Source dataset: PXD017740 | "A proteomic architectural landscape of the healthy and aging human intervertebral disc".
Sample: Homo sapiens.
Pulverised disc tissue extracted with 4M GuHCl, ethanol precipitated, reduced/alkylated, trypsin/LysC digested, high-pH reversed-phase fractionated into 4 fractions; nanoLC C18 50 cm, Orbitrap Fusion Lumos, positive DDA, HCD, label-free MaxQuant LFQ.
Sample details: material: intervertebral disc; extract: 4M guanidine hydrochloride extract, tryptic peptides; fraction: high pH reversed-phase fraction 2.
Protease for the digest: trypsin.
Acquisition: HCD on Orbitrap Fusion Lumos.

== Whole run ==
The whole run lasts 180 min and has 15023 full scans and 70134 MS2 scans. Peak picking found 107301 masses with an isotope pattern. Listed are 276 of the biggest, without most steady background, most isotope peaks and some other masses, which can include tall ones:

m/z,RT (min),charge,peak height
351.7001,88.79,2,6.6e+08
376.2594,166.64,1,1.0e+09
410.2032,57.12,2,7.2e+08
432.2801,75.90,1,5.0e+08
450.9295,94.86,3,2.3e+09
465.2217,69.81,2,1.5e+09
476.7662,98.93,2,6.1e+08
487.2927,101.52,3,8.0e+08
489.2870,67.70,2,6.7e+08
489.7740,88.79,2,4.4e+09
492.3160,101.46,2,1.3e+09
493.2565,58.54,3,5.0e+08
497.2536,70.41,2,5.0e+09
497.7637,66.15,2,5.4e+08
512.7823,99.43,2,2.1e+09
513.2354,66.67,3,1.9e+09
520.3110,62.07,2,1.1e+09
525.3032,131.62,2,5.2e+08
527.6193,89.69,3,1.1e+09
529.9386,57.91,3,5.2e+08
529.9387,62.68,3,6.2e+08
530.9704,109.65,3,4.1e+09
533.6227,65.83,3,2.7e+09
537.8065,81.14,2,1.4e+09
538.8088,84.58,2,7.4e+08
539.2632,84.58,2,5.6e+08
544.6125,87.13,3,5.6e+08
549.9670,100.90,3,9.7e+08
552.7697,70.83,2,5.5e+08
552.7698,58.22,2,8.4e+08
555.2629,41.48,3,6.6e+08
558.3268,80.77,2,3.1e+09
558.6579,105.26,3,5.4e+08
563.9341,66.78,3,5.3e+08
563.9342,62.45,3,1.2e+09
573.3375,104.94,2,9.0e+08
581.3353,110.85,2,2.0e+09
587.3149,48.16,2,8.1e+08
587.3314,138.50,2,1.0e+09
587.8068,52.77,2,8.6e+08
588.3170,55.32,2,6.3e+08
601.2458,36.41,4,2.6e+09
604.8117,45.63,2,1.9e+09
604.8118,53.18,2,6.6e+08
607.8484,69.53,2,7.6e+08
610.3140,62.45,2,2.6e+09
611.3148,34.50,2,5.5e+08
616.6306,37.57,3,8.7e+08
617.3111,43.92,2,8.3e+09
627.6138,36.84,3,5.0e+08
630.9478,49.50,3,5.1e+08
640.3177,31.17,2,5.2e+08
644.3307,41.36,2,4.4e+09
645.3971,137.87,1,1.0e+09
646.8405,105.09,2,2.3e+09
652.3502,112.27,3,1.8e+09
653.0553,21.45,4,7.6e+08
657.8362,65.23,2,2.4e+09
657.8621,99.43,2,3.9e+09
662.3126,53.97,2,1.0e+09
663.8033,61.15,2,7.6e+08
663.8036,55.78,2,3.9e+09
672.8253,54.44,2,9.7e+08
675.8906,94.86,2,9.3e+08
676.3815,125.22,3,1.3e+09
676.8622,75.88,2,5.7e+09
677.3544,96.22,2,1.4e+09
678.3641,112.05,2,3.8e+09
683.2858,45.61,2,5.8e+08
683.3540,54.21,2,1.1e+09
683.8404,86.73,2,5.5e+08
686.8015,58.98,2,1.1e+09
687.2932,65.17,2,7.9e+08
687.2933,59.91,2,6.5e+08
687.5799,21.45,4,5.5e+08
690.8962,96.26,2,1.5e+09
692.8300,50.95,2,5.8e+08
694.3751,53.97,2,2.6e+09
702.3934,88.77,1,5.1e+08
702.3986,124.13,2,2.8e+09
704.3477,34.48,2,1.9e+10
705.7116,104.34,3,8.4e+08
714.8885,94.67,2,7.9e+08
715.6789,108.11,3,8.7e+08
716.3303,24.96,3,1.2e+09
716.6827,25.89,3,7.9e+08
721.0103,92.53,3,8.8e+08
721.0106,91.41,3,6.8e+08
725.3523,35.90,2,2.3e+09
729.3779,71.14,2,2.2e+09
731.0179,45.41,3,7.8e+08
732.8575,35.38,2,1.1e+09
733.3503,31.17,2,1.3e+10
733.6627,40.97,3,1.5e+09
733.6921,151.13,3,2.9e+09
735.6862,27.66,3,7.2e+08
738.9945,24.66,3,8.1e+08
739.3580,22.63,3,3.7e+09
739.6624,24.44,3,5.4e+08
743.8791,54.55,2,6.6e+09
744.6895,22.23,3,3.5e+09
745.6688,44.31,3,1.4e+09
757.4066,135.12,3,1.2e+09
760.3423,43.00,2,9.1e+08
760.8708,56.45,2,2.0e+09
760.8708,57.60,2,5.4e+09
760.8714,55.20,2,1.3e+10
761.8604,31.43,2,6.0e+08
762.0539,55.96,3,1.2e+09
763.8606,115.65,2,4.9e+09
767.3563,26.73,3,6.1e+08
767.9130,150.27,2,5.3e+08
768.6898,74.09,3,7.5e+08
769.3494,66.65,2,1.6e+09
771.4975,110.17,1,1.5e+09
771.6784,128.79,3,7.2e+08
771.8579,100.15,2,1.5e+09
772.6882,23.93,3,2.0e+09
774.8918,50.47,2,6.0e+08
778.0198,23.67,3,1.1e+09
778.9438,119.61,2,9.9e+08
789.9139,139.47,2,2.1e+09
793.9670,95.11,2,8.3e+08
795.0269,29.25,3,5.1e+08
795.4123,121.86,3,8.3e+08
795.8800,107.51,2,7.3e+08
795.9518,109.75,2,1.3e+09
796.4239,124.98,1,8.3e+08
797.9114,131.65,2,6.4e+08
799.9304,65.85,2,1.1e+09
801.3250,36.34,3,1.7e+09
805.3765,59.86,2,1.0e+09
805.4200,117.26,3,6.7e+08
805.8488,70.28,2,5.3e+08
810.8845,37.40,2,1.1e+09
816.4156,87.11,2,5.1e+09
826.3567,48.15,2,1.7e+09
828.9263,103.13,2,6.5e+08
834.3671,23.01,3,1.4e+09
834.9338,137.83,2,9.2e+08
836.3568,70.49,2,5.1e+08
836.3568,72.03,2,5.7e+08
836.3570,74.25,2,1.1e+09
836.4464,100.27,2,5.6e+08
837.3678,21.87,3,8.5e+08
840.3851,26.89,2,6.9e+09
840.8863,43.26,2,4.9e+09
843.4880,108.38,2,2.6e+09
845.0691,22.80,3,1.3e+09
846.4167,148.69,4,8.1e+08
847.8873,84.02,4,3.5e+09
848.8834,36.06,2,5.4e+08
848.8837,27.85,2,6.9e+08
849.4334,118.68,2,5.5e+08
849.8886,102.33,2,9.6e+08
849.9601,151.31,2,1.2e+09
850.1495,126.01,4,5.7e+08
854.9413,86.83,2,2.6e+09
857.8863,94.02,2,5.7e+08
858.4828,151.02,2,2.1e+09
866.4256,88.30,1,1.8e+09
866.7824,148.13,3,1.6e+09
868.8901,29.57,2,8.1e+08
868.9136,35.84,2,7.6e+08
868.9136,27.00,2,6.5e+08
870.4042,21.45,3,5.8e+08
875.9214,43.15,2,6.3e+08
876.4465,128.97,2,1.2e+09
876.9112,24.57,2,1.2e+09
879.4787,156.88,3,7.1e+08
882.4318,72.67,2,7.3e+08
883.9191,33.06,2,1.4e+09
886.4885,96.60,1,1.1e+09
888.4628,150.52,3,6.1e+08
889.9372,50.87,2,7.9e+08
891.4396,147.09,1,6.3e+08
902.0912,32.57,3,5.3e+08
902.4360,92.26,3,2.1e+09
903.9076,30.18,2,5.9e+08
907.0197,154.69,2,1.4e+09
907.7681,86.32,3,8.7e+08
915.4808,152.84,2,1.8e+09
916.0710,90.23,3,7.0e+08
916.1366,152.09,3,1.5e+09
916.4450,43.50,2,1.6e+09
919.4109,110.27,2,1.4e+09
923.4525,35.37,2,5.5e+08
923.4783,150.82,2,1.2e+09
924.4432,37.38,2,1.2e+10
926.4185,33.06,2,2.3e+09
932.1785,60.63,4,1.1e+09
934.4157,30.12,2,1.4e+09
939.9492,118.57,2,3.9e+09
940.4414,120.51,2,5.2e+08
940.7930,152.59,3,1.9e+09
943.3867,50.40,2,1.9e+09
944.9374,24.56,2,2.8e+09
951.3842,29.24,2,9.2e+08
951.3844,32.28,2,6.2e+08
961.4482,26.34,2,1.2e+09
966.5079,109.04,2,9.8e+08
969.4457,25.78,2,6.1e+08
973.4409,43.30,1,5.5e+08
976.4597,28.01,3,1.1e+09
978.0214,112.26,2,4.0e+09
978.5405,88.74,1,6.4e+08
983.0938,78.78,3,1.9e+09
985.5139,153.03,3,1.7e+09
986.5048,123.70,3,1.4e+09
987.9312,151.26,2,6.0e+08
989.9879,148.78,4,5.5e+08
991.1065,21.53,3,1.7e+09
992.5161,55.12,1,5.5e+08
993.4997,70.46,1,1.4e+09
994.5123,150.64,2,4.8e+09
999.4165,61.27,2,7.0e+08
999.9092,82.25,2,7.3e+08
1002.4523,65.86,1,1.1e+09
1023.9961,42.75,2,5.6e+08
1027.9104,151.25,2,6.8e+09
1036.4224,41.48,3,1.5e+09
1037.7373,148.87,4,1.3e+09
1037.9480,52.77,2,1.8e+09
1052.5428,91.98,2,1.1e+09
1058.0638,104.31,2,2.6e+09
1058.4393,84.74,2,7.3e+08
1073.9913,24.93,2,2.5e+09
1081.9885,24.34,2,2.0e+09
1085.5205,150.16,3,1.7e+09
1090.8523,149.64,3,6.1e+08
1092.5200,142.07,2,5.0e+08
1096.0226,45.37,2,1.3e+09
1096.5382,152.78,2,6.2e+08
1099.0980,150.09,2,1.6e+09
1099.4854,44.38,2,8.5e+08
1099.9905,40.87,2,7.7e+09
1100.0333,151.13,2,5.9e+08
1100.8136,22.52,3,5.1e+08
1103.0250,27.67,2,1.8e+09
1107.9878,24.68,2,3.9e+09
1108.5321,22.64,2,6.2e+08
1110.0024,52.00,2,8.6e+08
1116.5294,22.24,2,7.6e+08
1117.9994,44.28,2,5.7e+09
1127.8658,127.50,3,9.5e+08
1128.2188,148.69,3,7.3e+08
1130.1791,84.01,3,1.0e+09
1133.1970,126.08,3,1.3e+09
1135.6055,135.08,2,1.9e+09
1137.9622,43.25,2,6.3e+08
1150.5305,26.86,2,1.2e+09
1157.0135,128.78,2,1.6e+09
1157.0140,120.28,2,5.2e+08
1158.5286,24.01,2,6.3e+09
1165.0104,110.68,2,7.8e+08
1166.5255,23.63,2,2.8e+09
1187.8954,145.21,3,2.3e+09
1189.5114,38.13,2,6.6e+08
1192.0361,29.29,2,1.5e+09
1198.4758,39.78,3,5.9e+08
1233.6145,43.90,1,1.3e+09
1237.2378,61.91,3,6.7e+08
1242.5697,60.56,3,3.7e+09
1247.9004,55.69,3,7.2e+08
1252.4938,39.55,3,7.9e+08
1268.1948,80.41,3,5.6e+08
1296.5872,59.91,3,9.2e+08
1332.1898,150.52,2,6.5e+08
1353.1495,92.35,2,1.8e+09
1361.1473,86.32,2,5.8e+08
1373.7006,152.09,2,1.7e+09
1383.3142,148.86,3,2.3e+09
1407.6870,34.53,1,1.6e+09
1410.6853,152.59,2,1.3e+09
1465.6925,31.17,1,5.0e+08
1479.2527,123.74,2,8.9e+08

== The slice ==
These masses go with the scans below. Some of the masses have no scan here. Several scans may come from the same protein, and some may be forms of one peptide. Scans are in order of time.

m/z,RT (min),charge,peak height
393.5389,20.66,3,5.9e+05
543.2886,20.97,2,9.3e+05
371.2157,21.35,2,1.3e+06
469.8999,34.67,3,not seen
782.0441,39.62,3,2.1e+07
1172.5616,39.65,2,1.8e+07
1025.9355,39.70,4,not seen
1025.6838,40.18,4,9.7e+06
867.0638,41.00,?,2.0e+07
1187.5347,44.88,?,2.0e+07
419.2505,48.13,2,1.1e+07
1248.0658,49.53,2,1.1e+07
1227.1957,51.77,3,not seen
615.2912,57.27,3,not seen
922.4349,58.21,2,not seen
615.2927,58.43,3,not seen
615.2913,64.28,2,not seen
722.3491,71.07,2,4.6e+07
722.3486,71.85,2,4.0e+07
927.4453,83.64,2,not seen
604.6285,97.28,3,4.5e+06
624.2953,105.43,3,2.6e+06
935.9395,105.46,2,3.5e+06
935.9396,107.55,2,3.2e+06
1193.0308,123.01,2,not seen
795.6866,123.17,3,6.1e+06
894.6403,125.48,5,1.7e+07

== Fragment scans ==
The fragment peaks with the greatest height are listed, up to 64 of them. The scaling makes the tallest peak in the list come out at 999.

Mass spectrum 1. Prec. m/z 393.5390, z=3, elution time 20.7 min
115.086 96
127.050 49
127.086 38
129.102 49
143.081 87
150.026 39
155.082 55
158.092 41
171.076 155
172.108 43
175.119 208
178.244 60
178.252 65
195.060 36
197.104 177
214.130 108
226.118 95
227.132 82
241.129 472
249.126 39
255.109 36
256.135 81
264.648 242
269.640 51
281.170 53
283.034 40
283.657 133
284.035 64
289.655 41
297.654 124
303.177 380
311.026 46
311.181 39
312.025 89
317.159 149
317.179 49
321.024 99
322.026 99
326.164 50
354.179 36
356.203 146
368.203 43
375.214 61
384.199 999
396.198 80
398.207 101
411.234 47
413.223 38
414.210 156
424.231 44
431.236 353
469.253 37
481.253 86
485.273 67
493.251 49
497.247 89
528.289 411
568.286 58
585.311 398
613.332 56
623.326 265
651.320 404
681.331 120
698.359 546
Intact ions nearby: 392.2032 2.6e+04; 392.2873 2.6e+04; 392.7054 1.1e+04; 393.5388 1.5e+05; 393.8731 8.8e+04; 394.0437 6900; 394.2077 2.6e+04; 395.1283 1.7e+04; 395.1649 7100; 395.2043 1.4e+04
Match: GERGPPGPQGAR (0.98)
From: Collagen alpha-1(II) chain (COL2A1, P02458) (or a close relative)
Peak assignments:
mz,ion
158.092,y1-NH3
175.119,y1
249.126,b5²⁺
256.135,y5-NH3²⁺
264.648,y5²⁺
297.654,b6²⁺
303.177,y3
311.181,internal RGP
317.159,b7-H2O²⁺
326.164,b7²⁺
354.179,internal PQGA
413.223,y4-H2O
414.210,y4-NH3
431.236,y4
469.253,a5
497.247,b5
528.289,y5
568.286,y6-NH3
585.311,y6
623.326,a7
651.320,b7

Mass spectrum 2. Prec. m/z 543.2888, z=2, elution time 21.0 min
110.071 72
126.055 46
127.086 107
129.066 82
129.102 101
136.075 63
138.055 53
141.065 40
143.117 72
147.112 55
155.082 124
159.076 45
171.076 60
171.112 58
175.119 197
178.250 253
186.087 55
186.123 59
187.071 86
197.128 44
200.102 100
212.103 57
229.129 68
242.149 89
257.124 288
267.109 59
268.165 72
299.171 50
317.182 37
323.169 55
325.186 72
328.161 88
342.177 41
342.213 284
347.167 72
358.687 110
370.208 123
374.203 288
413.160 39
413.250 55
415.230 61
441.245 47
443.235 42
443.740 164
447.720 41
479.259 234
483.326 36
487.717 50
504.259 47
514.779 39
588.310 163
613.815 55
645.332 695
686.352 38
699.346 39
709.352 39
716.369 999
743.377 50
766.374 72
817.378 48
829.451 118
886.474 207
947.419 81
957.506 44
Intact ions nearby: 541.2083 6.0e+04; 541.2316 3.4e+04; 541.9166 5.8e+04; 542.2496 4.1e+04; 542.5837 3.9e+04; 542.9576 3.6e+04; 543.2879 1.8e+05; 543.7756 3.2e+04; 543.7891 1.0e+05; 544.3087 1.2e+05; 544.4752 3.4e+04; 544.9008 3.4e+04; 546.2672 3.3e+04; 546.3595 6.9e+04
Match: GAAGIAGP(ox)KGDR (0.75) / other (0.25)
From: Collagen alpha-1(II) chain (COL2A1, P02458), if the peptide is right
Peak assignments:
mz,ion
129.066,b2
143.117,internal GI-CO
171.076,internal GP(ox)
171.112,internal GI
175.119,y1
186.123,internal KG
200.102,b3
229.129,a4
242.149,internal P(ox)K
257.124,b4
299.171,internal GP(ox)K
323.169,y6²⁺
342.213,a5
347.167,y3
358.687,y7²⁺
370.208,b5
413.250,a6
415.230,y8²⁺
441.245,b6
443.740,y9²⁺
447.720,b11-NH3²⁺
479.259,y10²⁺
514.779,y11²⁺
588.310,y5
645.332,y6
699.346,y7-NH3
716.369,y7
829.451,y8
886.474,y9
957.506,y10

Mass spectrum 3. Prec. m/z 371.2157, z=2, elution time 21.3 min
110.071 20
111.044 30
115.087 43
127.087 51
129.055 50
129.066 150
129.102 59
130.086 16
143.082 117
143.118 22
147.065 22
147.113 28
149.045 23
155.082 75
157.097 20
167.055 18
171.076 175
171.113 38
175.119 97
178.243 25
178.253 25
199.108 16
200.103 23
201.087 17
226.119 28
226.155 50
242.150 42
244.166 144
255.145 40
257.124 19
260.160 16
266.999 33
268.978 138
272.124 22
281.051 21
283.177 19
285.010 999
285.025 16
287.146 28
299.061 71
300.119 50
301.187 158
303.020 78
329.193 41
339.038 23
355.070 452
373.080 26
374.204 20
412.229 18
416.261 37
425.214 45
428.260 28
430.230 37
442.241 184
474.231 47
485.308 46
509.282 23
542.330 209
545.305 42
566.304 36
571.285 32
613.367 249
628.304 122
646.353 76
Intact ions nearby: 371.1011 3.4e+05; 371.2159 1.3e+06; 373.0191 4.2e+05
Match: GAAGIAGPK (0.99)
From: Collagen alpha-1(II) chain (COL2A1, P02458)
Peak assignments:
mz,ion
129.066,b2
129.102,y1-H2O
130.086,y1-NH3
147.113,y1
200.103,b3
226.119,internal AGP
226.155,y2-H2O
242.150,internal AGI
244.166,y2
257.124,b4
283.177,y3-H2O
301.187,y3
485.308,y5
542.330,y6
613.367,y7

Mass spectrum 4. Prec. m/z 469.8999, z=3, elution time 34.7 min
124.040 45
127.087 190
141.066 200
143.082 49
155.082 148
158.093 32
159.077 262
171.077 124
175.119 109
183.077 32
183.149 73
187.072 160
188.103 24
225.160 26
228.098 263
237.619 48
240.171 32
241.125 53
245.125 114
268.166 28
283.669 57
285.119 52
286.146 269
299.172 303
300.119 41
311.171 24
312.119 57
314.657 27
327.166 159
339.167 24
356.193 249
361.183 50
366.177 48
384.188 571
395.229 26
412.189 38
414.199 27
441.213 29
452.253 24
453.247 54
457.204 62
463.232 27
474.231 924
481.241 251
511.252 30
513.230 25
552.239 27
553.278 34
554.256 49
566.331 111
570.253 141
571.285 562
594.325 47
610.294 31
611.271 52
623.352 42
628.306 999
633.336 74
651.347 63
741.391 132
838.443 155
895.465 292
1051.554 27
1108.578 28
Match: GEP(ox)GGVGPIGPP(ox)GER (0.90)
From: Collagen alpha-1(II) chain (COL2A1, P02458)
Peak assignments:
mz,ion
127.087,internal GP-CO
143.082,internal P(ox)G-CO
155.082,internal GP
158.093,y1-NH3
159.077,a2
171.077,internal P(ox)G
175.119,y1
187.072,b2
228.098,internal P(ox)GG
237.619,y4²⁺
268.166,internal GPI
286.146,y5²⁺
300.119,b3
311.171,internal GVGP
314.657,y6²⁺
327.166,internal P(ox)GGV
361.183,y3
384.188,internal P(ox)GGVG
457.204,y4-NH3
474.231,y4
481.241,internal P(ox)GGVGP
513.230,b6
552.239,b7-H2O
553.278,y5-H2O
554.256,y5-NH3
570.253,b7
571.285,y5
610.294,y6-H2O
628.306,y6
741.391,y7
838.443,y8
895.465,y9
1051.554,y11
1108.578,y12

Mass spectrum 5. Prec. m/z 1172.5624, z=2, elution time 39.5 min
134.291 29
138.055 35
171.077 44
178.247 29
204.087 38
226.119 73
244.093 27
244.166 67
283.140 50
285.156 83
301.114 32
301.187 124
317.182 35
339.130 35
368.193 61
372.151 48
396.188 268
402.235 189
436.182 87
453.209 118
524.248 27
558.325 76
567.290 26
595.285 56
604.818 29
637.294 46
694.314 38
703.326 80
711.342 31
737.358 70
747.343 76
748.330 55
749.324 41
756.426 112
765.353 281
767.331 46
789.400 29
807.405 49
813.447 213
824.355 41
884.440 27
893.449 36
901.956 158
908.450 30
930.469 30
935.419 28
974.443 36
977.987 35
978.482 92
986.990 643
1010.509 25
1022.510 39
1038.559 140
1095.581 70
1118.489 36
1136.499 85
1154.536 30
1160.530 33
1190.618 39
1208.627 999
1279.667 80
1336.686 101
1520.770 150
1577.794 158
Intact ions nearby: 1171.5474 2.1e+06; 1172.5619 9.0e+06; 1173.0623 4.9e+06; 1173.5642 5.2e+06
Match: GDAGAP(ox)GPQGPSGAP(ox)GPQGPTGVTGPK (0.90)
From: Collagen alpha-1(II) chain (COL2A1, P02458)
Peak assignments:
mz,ion
171.077,internal P(ox)G
226.119,internal PQ
244.093,b3
244.166,y2
283.140,internal GPQ
301.114,b4
301.187,y3
372.151,b5
396.188,internal P(ox)GPQ
402.235,y4
453.209,internal P(ox)GPQG
524.248,internal PQGPSG
558.325,y6
604.818,y13²⁺
749.324,b9-H2O
756.426,y8
767.331,b9
789.400,y18²⁺
813.447,y9
824.355,b10
893.449,y20-NH3²⁺
901.956,y20²⁺
930.469,y21²⁺
977.987,y22-H2O²⁺
978.482,y22-NH3²⁺
986.990,y22²⁺
1022.510,y23²⁺
1038.559,y11
1095.581,y12
1118.489,b14-H2O
1136.499,b14
1190.618,y13-H2O
1208.627,y13
1279.667,y14
1336.686,y15
1520.770,y17
1577.794,y18

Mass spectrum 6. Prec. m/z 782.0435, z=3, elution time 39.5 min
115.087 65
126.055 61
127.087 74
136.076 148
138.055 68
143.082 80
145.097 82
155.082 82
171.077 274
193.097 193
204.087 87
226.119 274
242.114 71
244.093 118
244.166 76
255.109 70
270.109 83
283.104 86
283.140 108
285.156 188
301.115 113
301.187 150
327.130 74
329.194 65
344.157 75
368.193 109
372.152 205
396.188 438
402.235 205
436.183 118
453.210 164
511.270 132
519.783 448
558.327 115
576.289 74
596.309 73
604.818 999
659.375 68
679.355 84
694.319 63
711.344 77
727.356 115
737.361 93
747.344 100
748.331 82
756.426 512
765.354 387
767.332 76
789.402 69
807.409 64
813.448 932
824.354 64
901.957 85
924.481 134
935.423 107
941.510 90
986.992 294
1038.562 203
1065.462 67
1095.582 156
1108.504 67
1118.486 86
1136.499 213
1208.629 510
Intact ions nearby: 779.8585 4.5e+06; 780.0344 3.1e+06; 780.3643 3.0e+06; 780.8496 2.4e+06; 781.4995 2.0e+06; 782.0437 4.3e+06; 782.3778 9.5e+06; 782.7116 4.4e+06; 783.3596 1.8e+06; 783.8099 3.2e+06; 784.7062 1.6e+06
Same neutral mass as scan 5, at another charge and at about the same time. Shared peaks include scan 5's y9, y11, y12, y13, y13²⁺, y18²⁺, y20²⁺ and y22²⁺.
Match: GDAGAP(ox)GPQGPSGAP(ox)GPQGPTGVTGPK (0.70) / other (0.30)
From: Collagen alpha-1(II) chain (COL2A1, P02458), if the peptide is right
Peak assignments:
mz,ion
127.087,internal GP-CO
143.082,internal P(ox)G-CO
155.082,internal GP
171.077,internal P(ox)G
226.119,internal PQ
242.114,internal GAP(ox)
244.093,b3
244.166,y2
283.104,b4-H2O
283.140,internal GPQ
301.115,b4
301.187,y3
344.157,a5
372.152,b5
396.188,internal P(ox)GPQ
402.235,y4
453.210,internal P(ox)GPQG
511.270,y11-NH3²⁺
519.783,y11²⁺
558.327,y6
596.309,y13-NH3²⁺
604.818,y13²⁺
659.375,y7
756.426,y8
767.332,b9
789.402,y18²⁺
813.448,y9
824.354,b10
901.957,y20²⁺
924.481,y10-NH3
941.510,y10
986.992,y22²⁺
1038.562,y11
1065.462,b13
1095.582,y12
1108.504,a14
1118.486,b14-H2O
1136.499,b14
1208.629,y13

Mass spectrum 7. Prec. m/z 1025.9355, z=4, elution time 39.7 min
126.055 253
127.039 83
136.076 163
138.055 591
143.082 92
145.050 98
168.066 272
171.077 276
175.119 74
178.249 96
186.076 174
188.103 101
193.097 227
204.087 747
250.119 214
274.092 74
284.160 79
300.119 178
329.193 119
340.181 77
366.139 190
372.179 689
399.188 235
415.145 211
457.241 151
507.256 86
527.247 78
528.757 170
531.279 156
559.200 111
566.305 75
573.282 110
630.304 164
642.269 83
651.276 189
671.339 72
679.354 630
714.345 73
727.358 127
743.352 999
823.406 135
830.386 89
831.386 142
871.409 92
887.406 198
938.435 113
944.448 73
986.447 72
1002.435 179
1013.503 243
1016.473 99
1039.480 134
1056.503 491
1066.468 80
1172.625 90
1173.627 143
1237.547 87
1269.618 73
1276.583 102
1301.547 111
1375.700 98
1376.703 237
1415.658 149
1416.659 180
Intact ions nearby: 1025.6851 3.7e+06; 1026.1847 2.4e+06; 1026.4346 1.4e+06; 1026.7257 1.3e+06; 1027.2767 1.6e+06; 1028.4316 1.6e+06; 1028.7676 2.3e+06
Match: unassigned

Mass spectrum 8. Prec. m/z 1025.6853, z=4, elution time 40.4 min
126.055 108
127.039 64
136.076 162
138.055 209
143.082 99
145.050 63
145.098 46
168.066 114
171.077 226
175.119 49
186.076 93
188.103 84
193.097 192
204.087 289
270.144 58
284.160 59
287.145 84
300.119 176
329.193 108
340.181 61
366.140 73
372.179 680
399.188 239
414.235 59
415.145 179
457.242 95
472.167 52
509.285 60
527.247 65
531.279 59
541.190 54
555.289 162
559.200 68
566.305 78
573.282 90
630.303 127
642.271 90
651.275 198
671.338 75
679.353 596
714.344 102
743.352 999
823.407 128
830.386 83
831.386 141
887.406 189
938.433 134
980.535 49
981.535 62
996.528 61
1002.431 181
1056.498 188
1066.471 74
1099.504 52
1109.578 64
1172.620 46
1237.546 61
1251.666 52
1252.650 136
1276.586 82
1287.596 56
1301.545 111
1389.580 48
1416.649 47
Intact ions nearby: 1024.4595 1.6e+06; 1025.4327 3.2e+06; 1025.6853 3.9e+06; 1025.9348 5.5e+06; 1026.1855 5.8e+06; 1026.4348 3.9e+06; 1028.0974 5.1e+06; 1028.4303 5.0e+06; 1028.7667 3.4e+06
Match: unidentified

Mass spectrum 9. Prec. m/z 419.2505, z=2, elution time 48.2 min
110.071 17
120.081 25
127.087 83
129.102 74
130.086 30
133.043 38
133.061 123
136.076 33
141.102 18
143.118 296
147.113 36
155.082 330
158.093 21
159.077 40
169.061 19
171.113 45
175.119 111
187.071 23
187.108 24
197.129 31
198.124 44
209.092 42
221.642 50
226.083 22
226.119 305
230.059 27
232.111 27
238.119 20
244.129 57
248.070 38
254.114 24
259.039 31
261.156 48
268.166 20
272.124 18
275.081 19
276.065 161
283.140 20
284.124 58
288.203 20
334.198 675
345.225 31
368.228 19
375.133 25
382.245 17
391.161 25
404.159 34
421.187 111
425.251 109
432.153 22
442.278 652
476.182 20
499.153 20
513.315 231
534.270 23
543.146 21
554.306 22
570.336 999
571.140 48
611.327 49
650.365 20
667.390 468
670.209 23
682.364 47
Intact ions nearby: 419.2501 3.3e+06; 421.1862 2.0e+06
Match: GLPGAPGLR (0.99)
From: Collagen alpha-1(II) chain (COL2A1, P02458)
Peak assignments:
mz,ion
127.087,internal PG-CO
143.118,a2
155.082,internal PG
158.093,y1-NH3
171.113,b2
175.119,y1
221.642,y4²⁺
226.119,internal PGA
268.166,b3
283.140,internal GAPG
288.203,y2
334.198,y7²⁺
345.225,y3
425.251,y4-NH3
442.278,y4
513.315,y5
570.336,y6
650.365,y7-NH3
667.390,y7

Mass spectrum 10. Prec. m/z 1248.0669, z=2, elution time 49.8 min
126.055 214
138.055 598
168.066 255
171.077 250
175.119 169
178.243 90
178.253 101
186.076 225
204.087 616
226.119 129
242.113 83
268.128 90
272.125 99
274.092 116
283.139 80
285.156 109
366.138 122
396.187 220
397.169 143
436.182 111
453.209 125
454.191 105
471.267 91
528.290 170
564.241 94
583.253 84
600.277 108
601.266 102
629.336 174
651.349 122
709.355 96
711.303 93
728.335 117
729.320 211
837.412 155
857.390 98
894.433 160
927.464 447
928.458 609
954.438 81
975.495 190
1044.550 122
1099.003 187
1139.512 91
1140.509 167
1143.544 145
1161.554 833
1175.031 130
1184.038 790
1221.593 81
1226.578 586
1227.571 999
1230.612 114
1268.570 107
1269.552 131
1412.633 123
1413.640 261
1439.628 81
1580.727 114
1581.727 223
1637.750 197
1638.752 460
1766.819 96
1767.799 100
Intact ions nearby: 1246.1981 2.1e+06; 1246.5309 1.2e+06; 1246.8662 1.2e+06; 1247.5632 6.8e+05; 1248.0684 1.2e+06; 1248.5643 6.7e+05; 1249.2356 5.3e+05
Match: unidentified

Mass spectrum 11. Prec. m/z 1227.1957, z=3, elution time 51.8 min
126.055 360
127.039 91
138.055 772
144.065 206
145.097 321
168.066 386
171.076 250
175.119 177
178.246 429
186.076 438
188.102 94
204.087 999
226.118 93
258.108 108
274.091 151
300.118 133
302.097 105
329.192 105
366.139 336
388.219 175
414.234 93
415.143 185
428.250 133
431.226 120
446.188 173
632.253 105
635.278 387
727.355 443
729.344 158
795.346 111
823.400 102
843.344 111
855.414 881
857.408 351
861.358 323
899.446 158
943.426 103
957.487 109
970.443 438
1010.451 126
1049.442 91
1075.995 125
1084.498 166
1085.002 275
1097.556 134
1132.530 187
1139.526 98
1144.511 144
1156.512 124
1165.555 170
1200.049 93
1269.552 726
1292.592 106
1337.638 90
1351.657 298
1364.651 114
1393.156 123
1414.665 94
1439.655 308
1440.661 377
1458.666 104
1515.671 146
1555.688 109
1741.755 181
Match: no peptide assigned

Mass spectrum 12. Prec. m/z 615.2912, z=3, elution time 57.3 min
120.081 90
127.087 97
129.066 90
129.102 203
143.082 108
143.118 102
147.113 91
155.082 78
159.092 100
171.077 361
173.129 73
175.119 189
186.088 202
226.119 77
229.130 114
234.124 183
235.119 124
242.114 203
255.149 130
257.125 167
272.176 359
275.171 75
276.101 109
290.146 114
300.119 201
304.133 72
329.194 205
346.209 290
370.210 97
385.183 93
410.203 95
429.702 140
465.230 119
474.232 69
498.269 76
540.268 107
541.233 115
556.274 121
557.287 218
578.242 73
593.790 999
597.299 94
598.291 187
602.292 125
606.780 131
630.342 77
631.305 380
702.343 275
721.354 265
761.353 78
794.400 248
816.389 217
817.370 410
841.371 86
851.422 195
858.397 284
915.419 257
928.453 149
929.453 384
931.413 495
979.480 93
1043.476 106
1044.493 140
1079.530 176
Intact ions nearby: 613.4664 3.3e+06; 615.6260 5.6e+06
Match: AGGAQLGVM(ox)QGPM(ox)GPMGPR (0.98)
From: Collagen alpha-1(II) chain (COL2A1, P02458)
Peak assignments:
mz,ion
129.066,b2
175.119,y1
186.088,b3
229.130,a4
255.149,y2-NH3
257.125,b4
272.176,y2
304.133,internal GVM(ox)
329.194,y3
370.210,internal GAQL
385.183,b5
429.702,y8²⁺
498.269,b6
557.287,y5
794.400,y8-CH4SO
841.371,y8-NH3
851.422,y9-CH4SO
858.397,y8
915.419,y9
929.453,b10
979.480,y10-CH4SO
1043.476,y10

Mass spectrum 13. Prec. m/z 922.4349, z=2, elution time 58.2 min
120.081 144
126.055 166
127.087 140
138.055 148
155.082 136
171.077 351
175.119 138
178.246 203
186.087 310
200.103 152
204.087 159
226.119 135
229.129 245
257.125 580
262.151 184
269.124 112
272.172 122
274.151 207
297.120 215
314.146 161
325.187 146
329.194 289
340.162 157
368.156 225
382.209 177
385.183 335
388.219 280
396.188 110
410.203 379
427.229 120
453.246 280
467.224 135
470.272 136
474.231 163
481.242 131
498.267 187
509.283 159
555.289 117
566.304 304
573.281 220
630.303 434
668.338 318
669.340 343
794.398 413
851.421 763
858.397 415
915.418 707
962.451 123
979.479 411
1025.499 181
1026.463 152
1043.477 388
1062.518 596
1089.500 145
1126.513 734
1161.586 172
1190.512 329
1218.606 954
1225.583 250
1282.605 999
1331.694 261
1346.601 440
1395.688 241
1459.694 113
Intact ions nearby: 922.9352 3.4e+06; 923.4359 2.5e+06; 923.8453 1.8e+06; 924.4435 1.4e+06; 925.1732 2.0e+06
Same neutral mass as scan 12, at another charge. A modification may sit on another residue here, which would move the fragments between the two sites. Shared peaks include that scan's b5, b6, y1, y2, y3, y8, y9 and y10.
Match: AGGAQLGVM(ox)QGPMGPM(ox)GPR (0.99)
From: Collagen alpha-1(II) chain (COL2A1, P02458)
Peak assignments:
mz,ion
175.119,y1
186.087,b3
229.129,a4
257.125,b4
272.172,y2
314.146,internal GGAQ
329.194,y3
368.156,b5-NH3
385.183,b5
470.272,a6
481.242,b6-NH3
498.267,b6
509.283,y5-CH4SO
555.289,b7
566.304,y6-CH4SO
573.281,y5
630.303,y6
794.398,y8-CH4SO
851.421,y9-CH4SO
858.397,y8
915.418,y9
979.479,y10-CH4SO
1043.477,y10
1126.513,y11-CH4SO
1190.512,y11
1225.583,y12-CH4SO
1282.605,y13-CH4SO
1346.601,y13
1395.688,y14-CH4SO
1459.694,y14

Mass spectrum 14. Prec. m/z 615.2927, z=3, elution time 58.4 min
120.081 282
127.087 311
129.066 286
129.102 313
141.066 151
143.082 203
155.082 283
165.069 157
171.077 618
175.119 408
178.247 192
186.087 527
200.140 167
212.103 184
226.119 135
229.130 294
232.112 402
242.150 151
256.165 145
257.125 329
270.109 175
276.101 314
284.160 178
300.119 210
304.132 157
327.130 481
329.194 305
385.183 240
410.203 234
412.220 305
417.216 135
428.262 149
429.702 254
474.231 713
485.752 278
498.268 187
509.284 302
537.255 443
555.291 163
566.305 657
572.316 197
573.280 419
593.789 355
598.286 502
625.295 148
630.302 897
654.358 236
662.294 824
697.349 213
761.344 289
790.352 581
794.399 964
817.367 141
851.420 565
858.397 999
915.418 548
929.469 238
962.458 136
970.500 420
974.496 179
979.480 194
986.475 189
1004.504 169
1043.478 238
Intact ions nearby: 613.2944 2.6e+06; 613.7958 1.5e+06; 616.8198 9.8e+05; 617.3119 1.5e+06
The same neutral mass as scan 13, in a different charge state and at about the same time. Shared peaks include scan 13's b7, y1, y3, y5, y6, y8, y9 and y10.
Match: AGGAQLGVM(ox)QGPMGPM(ox)GPR (0.99)
From: Collagen alpha-1(II) chain (COL2A1, P02458)
Peak assignments:
mz,ion
129.066,b2
175.119,y1
186.087,b3
229.130,a4
257.125,b4
304.132,internal GVM(ox)
329.194,y3
385.183,b5
417.216,internal LGVM(ox)
429.702,y8²⁺
498.268,b6
509.284,y5-CH4SO
555.291,b7
566.305,y6-CH4SO
573.280,y5
630.302,y6
654.358,b8
697.349,y7-CH4SO
761.344,y7
794.399,y8-CH4SO
851.420,y9-CH4SO
858.397,y8
915.418,y9
979.480,y10-CH4SO
986.475,b11
1043.478,y10

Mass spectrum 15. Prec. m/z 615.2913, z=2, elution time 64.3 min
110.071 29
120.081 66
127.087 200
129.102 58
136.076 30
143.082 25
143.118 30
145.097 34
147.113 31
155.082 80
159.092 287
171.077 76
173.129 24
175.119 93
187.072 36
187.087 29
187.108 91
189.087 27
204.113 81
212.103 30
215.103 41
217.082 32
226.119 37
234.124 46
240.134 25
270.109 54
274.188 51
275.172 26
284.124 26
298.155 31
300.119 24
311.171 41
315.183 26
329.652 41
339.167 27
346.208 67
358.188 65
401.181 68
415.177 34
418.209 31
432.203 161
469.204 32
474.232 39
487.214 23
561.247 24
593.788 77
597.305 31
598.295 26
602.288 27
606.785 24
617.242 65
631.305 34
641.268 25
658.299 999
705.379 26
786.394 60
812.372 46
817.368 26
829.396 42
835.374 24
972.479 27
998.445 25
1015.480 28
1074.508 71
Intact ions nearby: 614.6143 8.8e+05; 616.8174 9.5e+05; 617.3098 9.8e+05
Match: DVWK(carb)PEPC(cam)R (0.90)
From: Collagen alpha-1(II) chain (COL2A1, P02458) (or a close relative)
Peak assignments:
mz,ion
159.092,imm. W
175.119,y1
187.108,a2
215.103,b2
329.652,y5²⁺
358.188,internal WK(carb)
401.181,b3
415.177,y3-NH3
432.203,y3
561.247,y4
641.268,y5-NH3
658.299,y5
812.372,y6-NH3
829.396,y6
998.445,y7-NH3
1015.480,y7

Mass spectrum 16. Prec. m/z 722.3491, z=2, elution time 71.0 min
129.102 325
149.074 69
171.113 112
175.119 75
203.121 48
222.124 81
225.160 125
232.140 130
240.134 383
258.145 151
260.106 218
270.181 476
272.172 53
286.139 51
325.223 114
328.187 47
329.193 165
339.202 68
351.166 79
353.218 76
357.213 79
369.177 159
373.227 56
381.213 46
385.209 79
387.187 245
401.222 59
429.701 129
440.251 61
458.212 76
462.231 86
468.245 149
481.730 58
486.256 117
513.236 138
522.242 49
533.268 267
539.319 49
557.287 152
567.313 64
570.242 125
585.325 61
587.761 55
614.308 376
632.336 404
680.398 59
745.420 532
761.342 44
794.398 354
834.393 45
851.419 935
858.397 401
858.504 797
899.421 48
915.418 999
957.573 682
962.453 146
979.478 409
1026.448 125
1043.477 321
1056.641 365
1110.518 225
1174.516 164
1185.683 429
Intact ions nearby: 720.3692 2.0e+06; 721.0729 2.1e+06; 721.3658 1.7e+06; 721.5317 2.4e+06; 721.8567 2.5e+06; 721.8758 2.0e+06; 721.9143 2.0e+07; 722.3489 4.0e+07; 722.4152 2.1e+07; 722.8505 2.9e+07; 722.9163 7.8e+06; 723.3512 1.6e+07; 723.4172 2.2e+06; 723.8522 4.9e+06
Compared with scan 12, this peptide measures about 400.17 Da lighter. The peaks in common include that scan's y1, y2, y3, y5, y8, y8²⁺, y9 and y10.
Match: LGVMQGPM(ox)GPMGPR (0.95) / LGVMQGP(ox)MGPMGPR (0.05)
The fragments leave the site open.
From: Collagen alpha-1(II) chain (COL2A1, P02458)
Peak assignments (top candidate):
mz,ion
171.113,b2
175.119,y1
270.181,b3
272.172,y2
329.193,y3
373.227,a4
401.222,b4
429.701,y8²⁺
458.212,y9²⁺
522.242,y10²⁺
557.287,y5
587.761,y11²⁺
614.308,y6
761.342,y7
794.398,y8-CH4SO
851.419,y9-CH4SO
858.397,y8
915.418,y9
979.478,y10-CH4SO
1026.448,y10-NH3
1043.477,y10
1110.518,y11-CH4SO
1174.516,y11

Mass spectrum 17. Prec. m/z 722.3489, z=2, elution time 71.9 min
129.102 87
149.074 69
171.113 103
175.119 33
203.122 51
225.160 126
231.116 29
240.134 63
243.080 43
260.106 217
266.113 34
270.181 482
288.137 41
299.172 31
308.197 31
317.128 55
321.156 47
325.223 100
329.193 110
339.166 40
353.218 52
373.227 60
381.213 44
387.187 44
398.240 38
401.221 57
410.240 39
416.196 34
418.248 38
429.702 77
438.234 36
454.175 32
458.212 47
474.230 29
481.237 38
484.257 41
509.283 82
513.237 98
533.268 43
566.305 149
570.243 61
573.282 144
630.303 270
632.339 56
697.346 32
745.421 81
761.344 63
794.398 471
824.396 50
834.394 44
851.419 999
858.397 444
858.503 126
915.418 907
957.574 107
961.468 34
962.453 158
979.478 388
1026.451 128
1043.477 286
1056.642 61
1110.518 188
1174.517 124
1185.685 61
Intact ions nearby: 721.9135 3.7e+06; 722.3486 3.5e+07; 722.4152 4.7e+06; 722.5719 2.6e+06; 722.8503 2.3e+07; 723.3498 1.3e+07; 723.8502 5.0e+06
The same precursor as scan 16. A modification may sit on another residue here, which would move the fragments between the two sites. Shared peaks include that scan's y3, y7, y8, y8²⁺, y9, y9²⁺, y10 and y11.
Match: LGVMQGPMGPM(ox)GPR (0.85) / LGVMQGPMGP(ox)MGPR (0.15)
The fragments leave the site open.
From: Collagen alpha-1(II) chain (COL2A1, P02458)
Peak assignments (top candidate):
mz,ion
171.113,b2
175.119,y1
203.122,internal VM-CO
231.116,internal VM
260.106,internal MQ
270.181,b3
288.137,internal GVM
317.128,internal MQG
329.193,y3
373.227,a4
401.221,b4
416.196,internal GVMQ
429.702,y8²⁺
458.212,y9²⁺
509.283,y5-CH4SO
566.305,y6-CH4SO
573.282,y5
630.303,y6
697.346,y7-CH4SO
761.344,y7
794.398,y8-CH4SO
851.419,y9-CH4SO
858.397,y8
915.418,y9
979.478,y10-CH4SO
1026.451,y10-NH3
1043.477,y10
1110.518,y11-CH4SO
1174.517,y11

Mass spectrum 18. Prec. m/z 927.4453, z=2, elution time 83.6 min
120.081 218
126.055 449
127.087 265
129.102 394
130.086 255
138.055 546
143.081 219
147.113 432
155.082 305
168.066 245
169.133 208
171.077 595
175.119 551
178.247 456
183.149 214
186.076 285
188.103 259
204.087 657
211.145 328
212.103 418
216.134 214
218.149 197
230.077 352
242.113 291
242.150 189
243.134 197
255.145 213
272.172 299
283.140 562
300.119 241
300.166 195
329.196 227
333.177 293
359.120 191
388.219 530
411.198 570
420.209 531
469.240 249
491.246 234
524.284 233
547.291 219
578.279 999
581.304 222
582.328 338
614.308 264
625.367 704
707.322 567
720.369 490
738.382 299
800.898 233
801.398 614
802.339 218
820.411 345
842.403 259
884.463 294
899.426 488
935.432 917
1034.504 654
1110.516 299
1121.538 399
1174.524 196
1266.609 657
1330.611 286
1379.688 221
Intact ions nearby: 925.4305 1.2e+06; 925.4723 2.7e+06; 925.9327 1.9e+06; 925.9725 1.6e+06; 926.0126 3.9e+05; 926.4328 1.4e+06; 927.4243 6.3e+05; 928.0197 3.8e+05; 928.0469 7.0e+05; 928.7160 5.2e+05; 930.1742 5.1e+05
Relative to scan 13, this peptide measures about 10.02 Da heavier. Shared peaks include scan 13's y1, y2 and y3.
Match: (+26)-AGGAQLGVM(ox)QGPMGPMGPR (0.90)
From: Collagen alpha-1(II) chain (COL2A1, P02458)
Peak assignments:
mz,ion
127.087,a2
155.082,b2
175.119,y1
212.103,b3
255.145,y2-NH3
272.172,y2
283.140,b4
329.196,y3
411.198,b5
524.284,b6
581.304,b7
614.308,y6
842.403,y8
899.426,y9
1110.516,y11-CH4SO
1174.524,y11
1266.609,y13-CH4SO
1330.611,y13
1379.688,y14-CH4SO

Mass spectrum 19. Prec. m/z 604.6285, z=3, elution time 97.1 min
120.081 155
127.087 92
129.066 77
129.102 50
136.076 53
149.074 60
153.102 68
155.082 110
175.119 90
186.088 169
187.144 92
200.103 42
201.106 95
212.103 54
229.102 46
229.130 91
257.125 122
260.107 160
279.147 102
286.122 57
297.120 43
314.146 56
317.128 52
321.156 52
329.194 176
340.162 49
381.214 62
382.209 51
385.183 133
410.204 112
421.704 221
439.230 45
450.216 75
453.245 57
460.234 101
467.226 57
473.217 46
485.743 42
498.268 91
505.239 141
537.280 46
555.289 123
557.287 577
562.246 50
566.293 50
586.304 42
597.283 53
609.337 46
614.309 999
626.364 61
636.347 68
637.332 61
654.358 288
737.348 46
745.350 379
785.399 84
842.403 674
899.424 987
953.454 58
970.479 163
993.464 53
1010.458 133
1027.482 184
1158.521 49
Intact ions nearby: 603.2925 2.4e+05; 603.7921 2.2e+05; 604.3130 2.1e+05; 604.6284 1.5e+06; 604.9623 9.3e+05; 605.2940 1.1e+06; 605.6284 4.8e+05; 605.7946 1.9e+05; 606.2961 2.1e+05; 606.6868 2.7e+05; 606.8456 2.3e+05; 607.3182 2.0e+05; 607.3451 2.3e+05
Relative to scan 12, the neutral mass is about 31.99 Da lighter. Shared peaks include scan 12's b2, b3, b4, b5, b6, y1, y3 and y5.
Match: AGGAQLGVMQGPMGPMGPR (0.99)
From: Collagen alpha-1(II) chain (COL2A1, P02458)
Peak assignments:
mz,ion
127.087,internal GP-CO
129.066,b2
155.082,internal GP
175.119,y1
186.088,b3
200.103,internal AQ
201.106,internal PM-CO
229.102,internal PM
229.130,a4
257.125,b4
260.107,internal MQ
279.147,y5²⁺
286.122,internal GPM
314.146,internal GGAQ
317.128,internal MQG
329.194,y3
385.183,b5
421.704,y8²⁺
450.216,y9²⁺
460.234,y4
498.268,b6
537.280,b7-H2O
555.289,b7
557.287,y5
597.283,y6-NH3
614.309,y6
626.364,a8
636.347,b8-H2O
637.332,b8-NH3
654.358,b8
745.350,y7
785.399,b9
842.403,y8
899.424,y9
953.454,b11-NH3
970.479,b11
1010.458,y10-NH3
1027.482,y10
1158.521,y11

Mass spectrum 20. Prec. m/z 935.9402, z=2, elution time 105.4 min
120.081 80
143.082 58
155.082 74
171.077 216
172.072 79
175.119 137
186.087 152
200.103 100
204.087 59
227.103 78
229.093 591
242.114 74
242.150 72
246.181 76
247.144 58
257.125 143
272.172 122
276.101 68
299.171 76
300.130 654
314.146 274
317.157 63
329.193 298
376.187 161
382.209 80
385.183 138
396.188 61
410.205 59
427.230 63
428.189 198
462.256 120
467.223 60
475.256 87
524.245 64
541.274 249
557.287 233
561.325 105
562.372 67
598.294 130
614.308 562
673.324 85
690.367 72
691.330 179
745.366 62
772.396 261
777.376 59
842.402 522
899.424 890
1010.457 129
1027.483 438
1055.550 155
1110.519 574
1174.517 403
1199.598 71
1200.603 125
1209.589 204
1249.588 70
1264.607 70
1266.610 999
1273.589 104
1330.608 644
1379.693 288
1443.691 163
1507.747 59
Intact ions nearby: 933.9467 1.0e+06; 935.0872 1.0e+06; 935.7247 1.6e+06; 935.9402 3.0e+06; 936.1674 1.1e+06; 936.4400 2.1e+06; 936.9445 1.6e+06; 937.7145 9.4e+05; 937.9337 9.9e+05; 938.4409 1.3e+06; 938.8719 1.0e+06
Compared with scan 13, the neutral mass is about 27.01 Da heavier. The peaks in common include scan 13's y1, y2 and y3.
Match: (carb)-AGGAQLGVM(ox)QGPMGPMGPR (0.85) / other (0.15)
From: Collagen alpha-1(II) chain (COL2A1, P02458)
Peak assignments:
mz,ion
155.082,internal GP
172.072,b2
175.119,y1
186.087,internal QG
200.103,internal AQ
229.093,b3
242.150,internal QL
257.125,internal GAQ
272.172,y2
276.101,internal M(ox)Q
299.171,internal QLG
300.130,b4
314.146,internal GGAQ
329.193,y3
428.189,b5
524.245,b6-NH3
541.274,b6
557.287,y5
598.294,b7
614.308,y6
842.402,y8
899.424,y9
1010.457,y10-NH3
1027.483,y10
1110.519,y11-CH4SO
1174.517,y11
1209.589,y12-CH4SO
1266.610,y13-CH4SO
1273.589,y12
1330.608,y13
1379.693,y14-CH4SO
1443.691,y14
1507.747,y15-CH4SO

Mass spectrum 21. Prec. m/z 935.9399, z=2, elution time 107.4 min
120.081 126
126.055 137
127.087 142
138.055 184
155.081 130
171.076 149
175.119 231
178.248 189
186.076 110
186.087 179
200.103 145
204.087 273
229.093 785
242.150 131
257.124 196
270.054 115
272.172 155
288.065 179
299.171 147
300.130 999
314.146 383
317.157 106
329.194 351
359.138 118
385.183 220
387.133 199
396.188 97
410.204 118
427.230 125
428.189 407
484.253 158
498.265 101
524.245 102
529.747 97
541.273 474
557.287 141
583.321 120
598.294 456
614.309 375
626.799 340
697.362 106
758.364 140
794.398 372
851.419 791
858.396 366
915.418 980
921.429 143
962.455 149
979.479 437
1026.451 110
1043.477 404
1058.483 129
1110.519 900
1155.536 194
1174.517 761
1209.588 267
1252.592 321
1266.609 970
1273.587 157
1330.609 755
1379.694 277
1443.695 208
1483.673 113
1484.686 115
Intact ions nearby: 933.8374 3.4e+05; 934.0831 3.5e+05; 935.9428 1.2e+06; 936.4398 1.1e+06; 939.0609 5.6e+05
The same precursor as scan 20, but 2 min later. A modification may sit on another residue here, which would move the fragments between the two sites. Shared peaks include that scan's y2, y3, y5, y6, y11, y12, y13 and y14.
Match: (carb)-AGGAQLGVMQGPM(ox)GPMGPR (0.60) / (carb)-AGGAQLGVMQGP(ox)MGPMGPR (0.30)
The fragments leave the site open.
From: Collagen alpha-1(II) chain (COL2A1, P02458)
Peak assignments (top candidate):
mz,ion
127.087,internal GP-CO
155.081,internal GP
175.119,y1
186.087,internal QG
200.103,internal AQ
229.093,b3
242.150,internal QL
257.124,internal GAQ
272.172,y2
299.171,internal QLG
300.130,b4
314.146,internal GGAQ
329.194,y3
359.138,internal GPM(ox)G
428.189,b5
524.245,b6-NH3
541.273,b6
557.287,y5
598.294,b7
614.309,y6
697.362,b8
794.398,y8-CH4SO
851.419,y9-CH4SO
858.396,y8
915.418,y9
979.479,y10-CH4SO
1026.451,y10-NH3
1043.477,y10
1110.519,y11-CH4SO
1174.517,y11
1209.588,y12-CH4SO
1266.609,y13-CH4SO
1273.587,y12
1330.609,y13
1379.694,y14-CH4SO
1443.695,y14

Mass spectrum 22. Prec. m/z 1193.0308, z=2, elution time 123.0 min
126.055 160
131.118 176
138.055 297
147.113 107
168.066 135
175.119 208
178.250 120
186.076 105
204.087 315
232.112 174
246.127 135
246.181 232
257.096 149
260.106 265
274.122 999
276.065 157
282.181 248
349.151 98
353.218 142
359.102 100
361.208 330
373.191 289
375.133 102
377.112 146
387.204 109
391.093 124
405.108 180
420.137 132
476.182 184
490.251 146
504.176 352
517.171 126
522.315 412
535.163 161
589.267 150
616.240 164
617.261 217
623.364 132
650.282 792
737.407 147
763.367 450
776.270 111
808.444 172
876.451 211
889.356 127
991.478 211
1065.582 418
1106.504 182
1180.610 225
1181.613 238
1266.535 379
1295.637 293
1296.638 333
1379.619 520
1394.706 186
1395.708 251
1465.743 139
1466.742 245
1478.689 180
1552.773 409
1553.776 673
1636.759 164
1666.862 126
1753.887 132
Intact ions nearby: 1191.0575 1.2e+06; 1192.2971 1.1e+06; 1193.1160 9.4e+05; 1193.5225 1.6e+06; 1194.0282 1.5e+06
Match: IC(cam)VC(cam)DTGTVLC(cam)DDIIC(cam)EDVK (0.99)
From: Collagen alpha-1(II) chain (COL2A1, P02458)
Peak assignments:
mz,ion
147.113,y1
246.127,a2
246.181,y2
274.122,b2
359.102,internal C(cam)DT-H2O
361.208,y3
373.191,b3
375.133,internal VC(cam)D
377.112,internal C(cam)DT
387.204,internal IIC(cam)
391.093,internal C(cam)DD
405.108,internal C(cam)ED
420.137,internal C(cam)VC(cam)
476.182,internal VC(cam)DT
490.251,y4
504.176,internal LC(cam)DD
535.163,internal C(cam)VC(cam)D
650.282,y5
763.367,y6
876.451,y7
889.356,b8-H2O
991.478,y8
1106.504,y9
1266.535,y10
1379.619,y11
1478.689,y12
1636.759,y14

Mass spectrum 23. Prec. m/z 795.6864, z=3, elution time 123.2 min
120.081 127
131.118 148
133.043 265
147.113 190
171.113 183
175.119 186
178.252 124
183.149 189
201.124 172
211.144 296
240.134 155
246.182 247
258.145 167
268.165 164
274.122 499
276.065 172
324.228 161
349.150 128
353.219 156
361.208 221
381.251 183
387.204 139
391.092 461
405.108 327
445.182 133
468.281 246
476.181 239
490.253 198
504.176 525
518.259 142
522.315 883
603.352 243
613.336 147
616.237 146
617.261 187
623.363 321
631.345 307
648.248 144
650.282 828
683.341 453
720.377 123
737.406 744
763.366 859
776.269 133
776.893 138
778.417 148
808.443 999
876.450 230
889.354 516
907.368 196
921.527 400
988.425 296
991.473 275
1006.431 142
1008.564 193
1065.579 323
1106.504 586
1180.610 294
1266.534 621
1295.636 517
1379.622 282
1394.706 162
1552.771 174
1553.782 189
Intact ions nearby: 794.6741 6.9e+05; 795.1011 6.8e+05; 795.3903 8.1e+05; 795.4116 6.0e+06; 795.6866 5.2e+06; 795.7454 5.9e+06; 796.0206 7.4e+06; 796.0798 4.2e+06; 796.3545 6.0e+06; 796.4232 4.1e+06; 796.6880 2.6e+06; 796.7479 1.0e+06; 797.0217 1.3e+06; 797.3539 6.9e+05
Same neutral mass as scan 22, at another charge and at about the same time. The peaks in common include scan 22's y4, y5, y6, y7, y8, y9, y10 and y11.
Match: IC(cam)VC(cam)DTGTVLC(cam)DDIIC(cam)EDVK (0.99)
From: Collagen alpha-1(II) chain (COL2A1, P02458)
Peak assignments:
mz,ion
133.043,imm. C(cam)
147.113,y1
240.134,internal GTV-H2O
246.182,y2
258.145,internal GTV
274.122,b2
361.208,y3
387.204,internal IIC(cam)
391.092,internal C(cam)DD
405.108,internal C(cam)ED
476.181,internal VC(cam)DT
490.253,y4
504.176,internal LC(cam)DD
648.248,b5
650.282,y5
763.366,y6
876.450,y7
889.354,b8-H2O
907.368,b8
988.425,b9-H2O
991.473,y8
1006.431,b9
1106.504,y9
1266.534,y10
1379.622,y11

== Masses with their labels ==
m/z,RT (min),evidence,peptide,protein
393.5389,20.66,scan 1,GERGPPGPQGAR,COL2A1 (or a close relative)
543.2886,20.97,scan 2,GAAGIAGP(ox)KGDR (uncertain),"COL2A1, if the peptide is right"
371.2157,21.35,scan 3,GAAGIAGPK,COL2A1
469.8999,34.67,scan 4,GEP(ox)GGVGPIGPP(ox)GER,COL2A1
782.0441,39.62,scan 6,GDAGAP(ox)GPQGPSGAP(ox)GPQGPTGVTGPK (uncertain),"COL2A1, if the peptide is right"
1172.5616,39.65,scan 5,GDAGAP(ox)GPQGPSGAP(ox)GPQGPTGVTGPK,COL2A1
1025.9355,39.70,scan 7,unknown,-
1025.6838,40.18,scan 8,unknown,-
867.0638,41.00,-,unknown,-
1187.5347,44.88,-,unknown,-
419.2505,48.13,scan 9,GLPGAPGLR,COL2A1
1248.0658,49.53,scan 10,unknown,-
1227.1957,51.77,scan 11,unknown,-
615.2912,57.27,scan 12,AGGAQLGVM(ox)QGPM(ox)GPMGPR,COL2A1
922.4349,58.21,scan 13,AGGAQLGVM(ox)QGPMGPM(ox)GPR,COL2A1
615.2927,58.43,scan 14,AGGAQLGVM(ox)QGPMGPM(ox)GPR,COL2A1
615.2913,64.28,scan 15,DVWK(carb)PEPC(cam)R,COL2A1 (or a close relative)
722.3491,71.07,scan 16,LGVMQGPM(ox)GPMGPR (site uncertain),COL2A1
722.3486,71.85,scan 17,LGVMQGPMGPM(ox)GPR (site uncertain),COL2A1
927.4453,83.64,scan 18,(+26)-AGGAQLGVM(ox)QGPMGPMGPR,COL2A1
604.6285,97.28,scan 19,AGGAQLGVMQGPMGPMGPR,COL2A1
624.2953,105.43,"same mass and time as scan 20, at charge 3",(carb)-AGGAQLGVM(ox)QGPMGPMGPR,COL2A1
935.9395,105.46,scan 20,(carb)-AGGAQLGVM(ox)QGPMGPMGPR,COL2A1
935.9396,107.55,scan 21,(carb)-AGGAQLGVMQGPM(ox)GPMGPR (site uncertain),COL2A1
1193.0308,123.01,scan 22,IC(cam)VC(cam)DTGTVLC(cam)DDIIC(cam)EDVK,COL2A1
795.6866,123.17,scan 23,IC(cam)VC(cam)DTGTVLC(cam)DDIIC(cam)EDVK,COL2A1
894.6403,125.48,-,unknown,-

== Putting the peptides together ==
- Scans 1, 3, 4, 5, 9, 12, 13, 14, 15, 16, 17, 18, 19, 20, 21, 22 and 23: 9 peptides of Collagen alpha-1(II) chain (COL2A1, P02458). These scans cover residues 45-73, 191-209, 264-275, 495-509, 621-629, 756-764 and 858-884 of its 1487 residues. 2 of the peptides could also come from a close relative. Scans 2 and 6 may belong here too.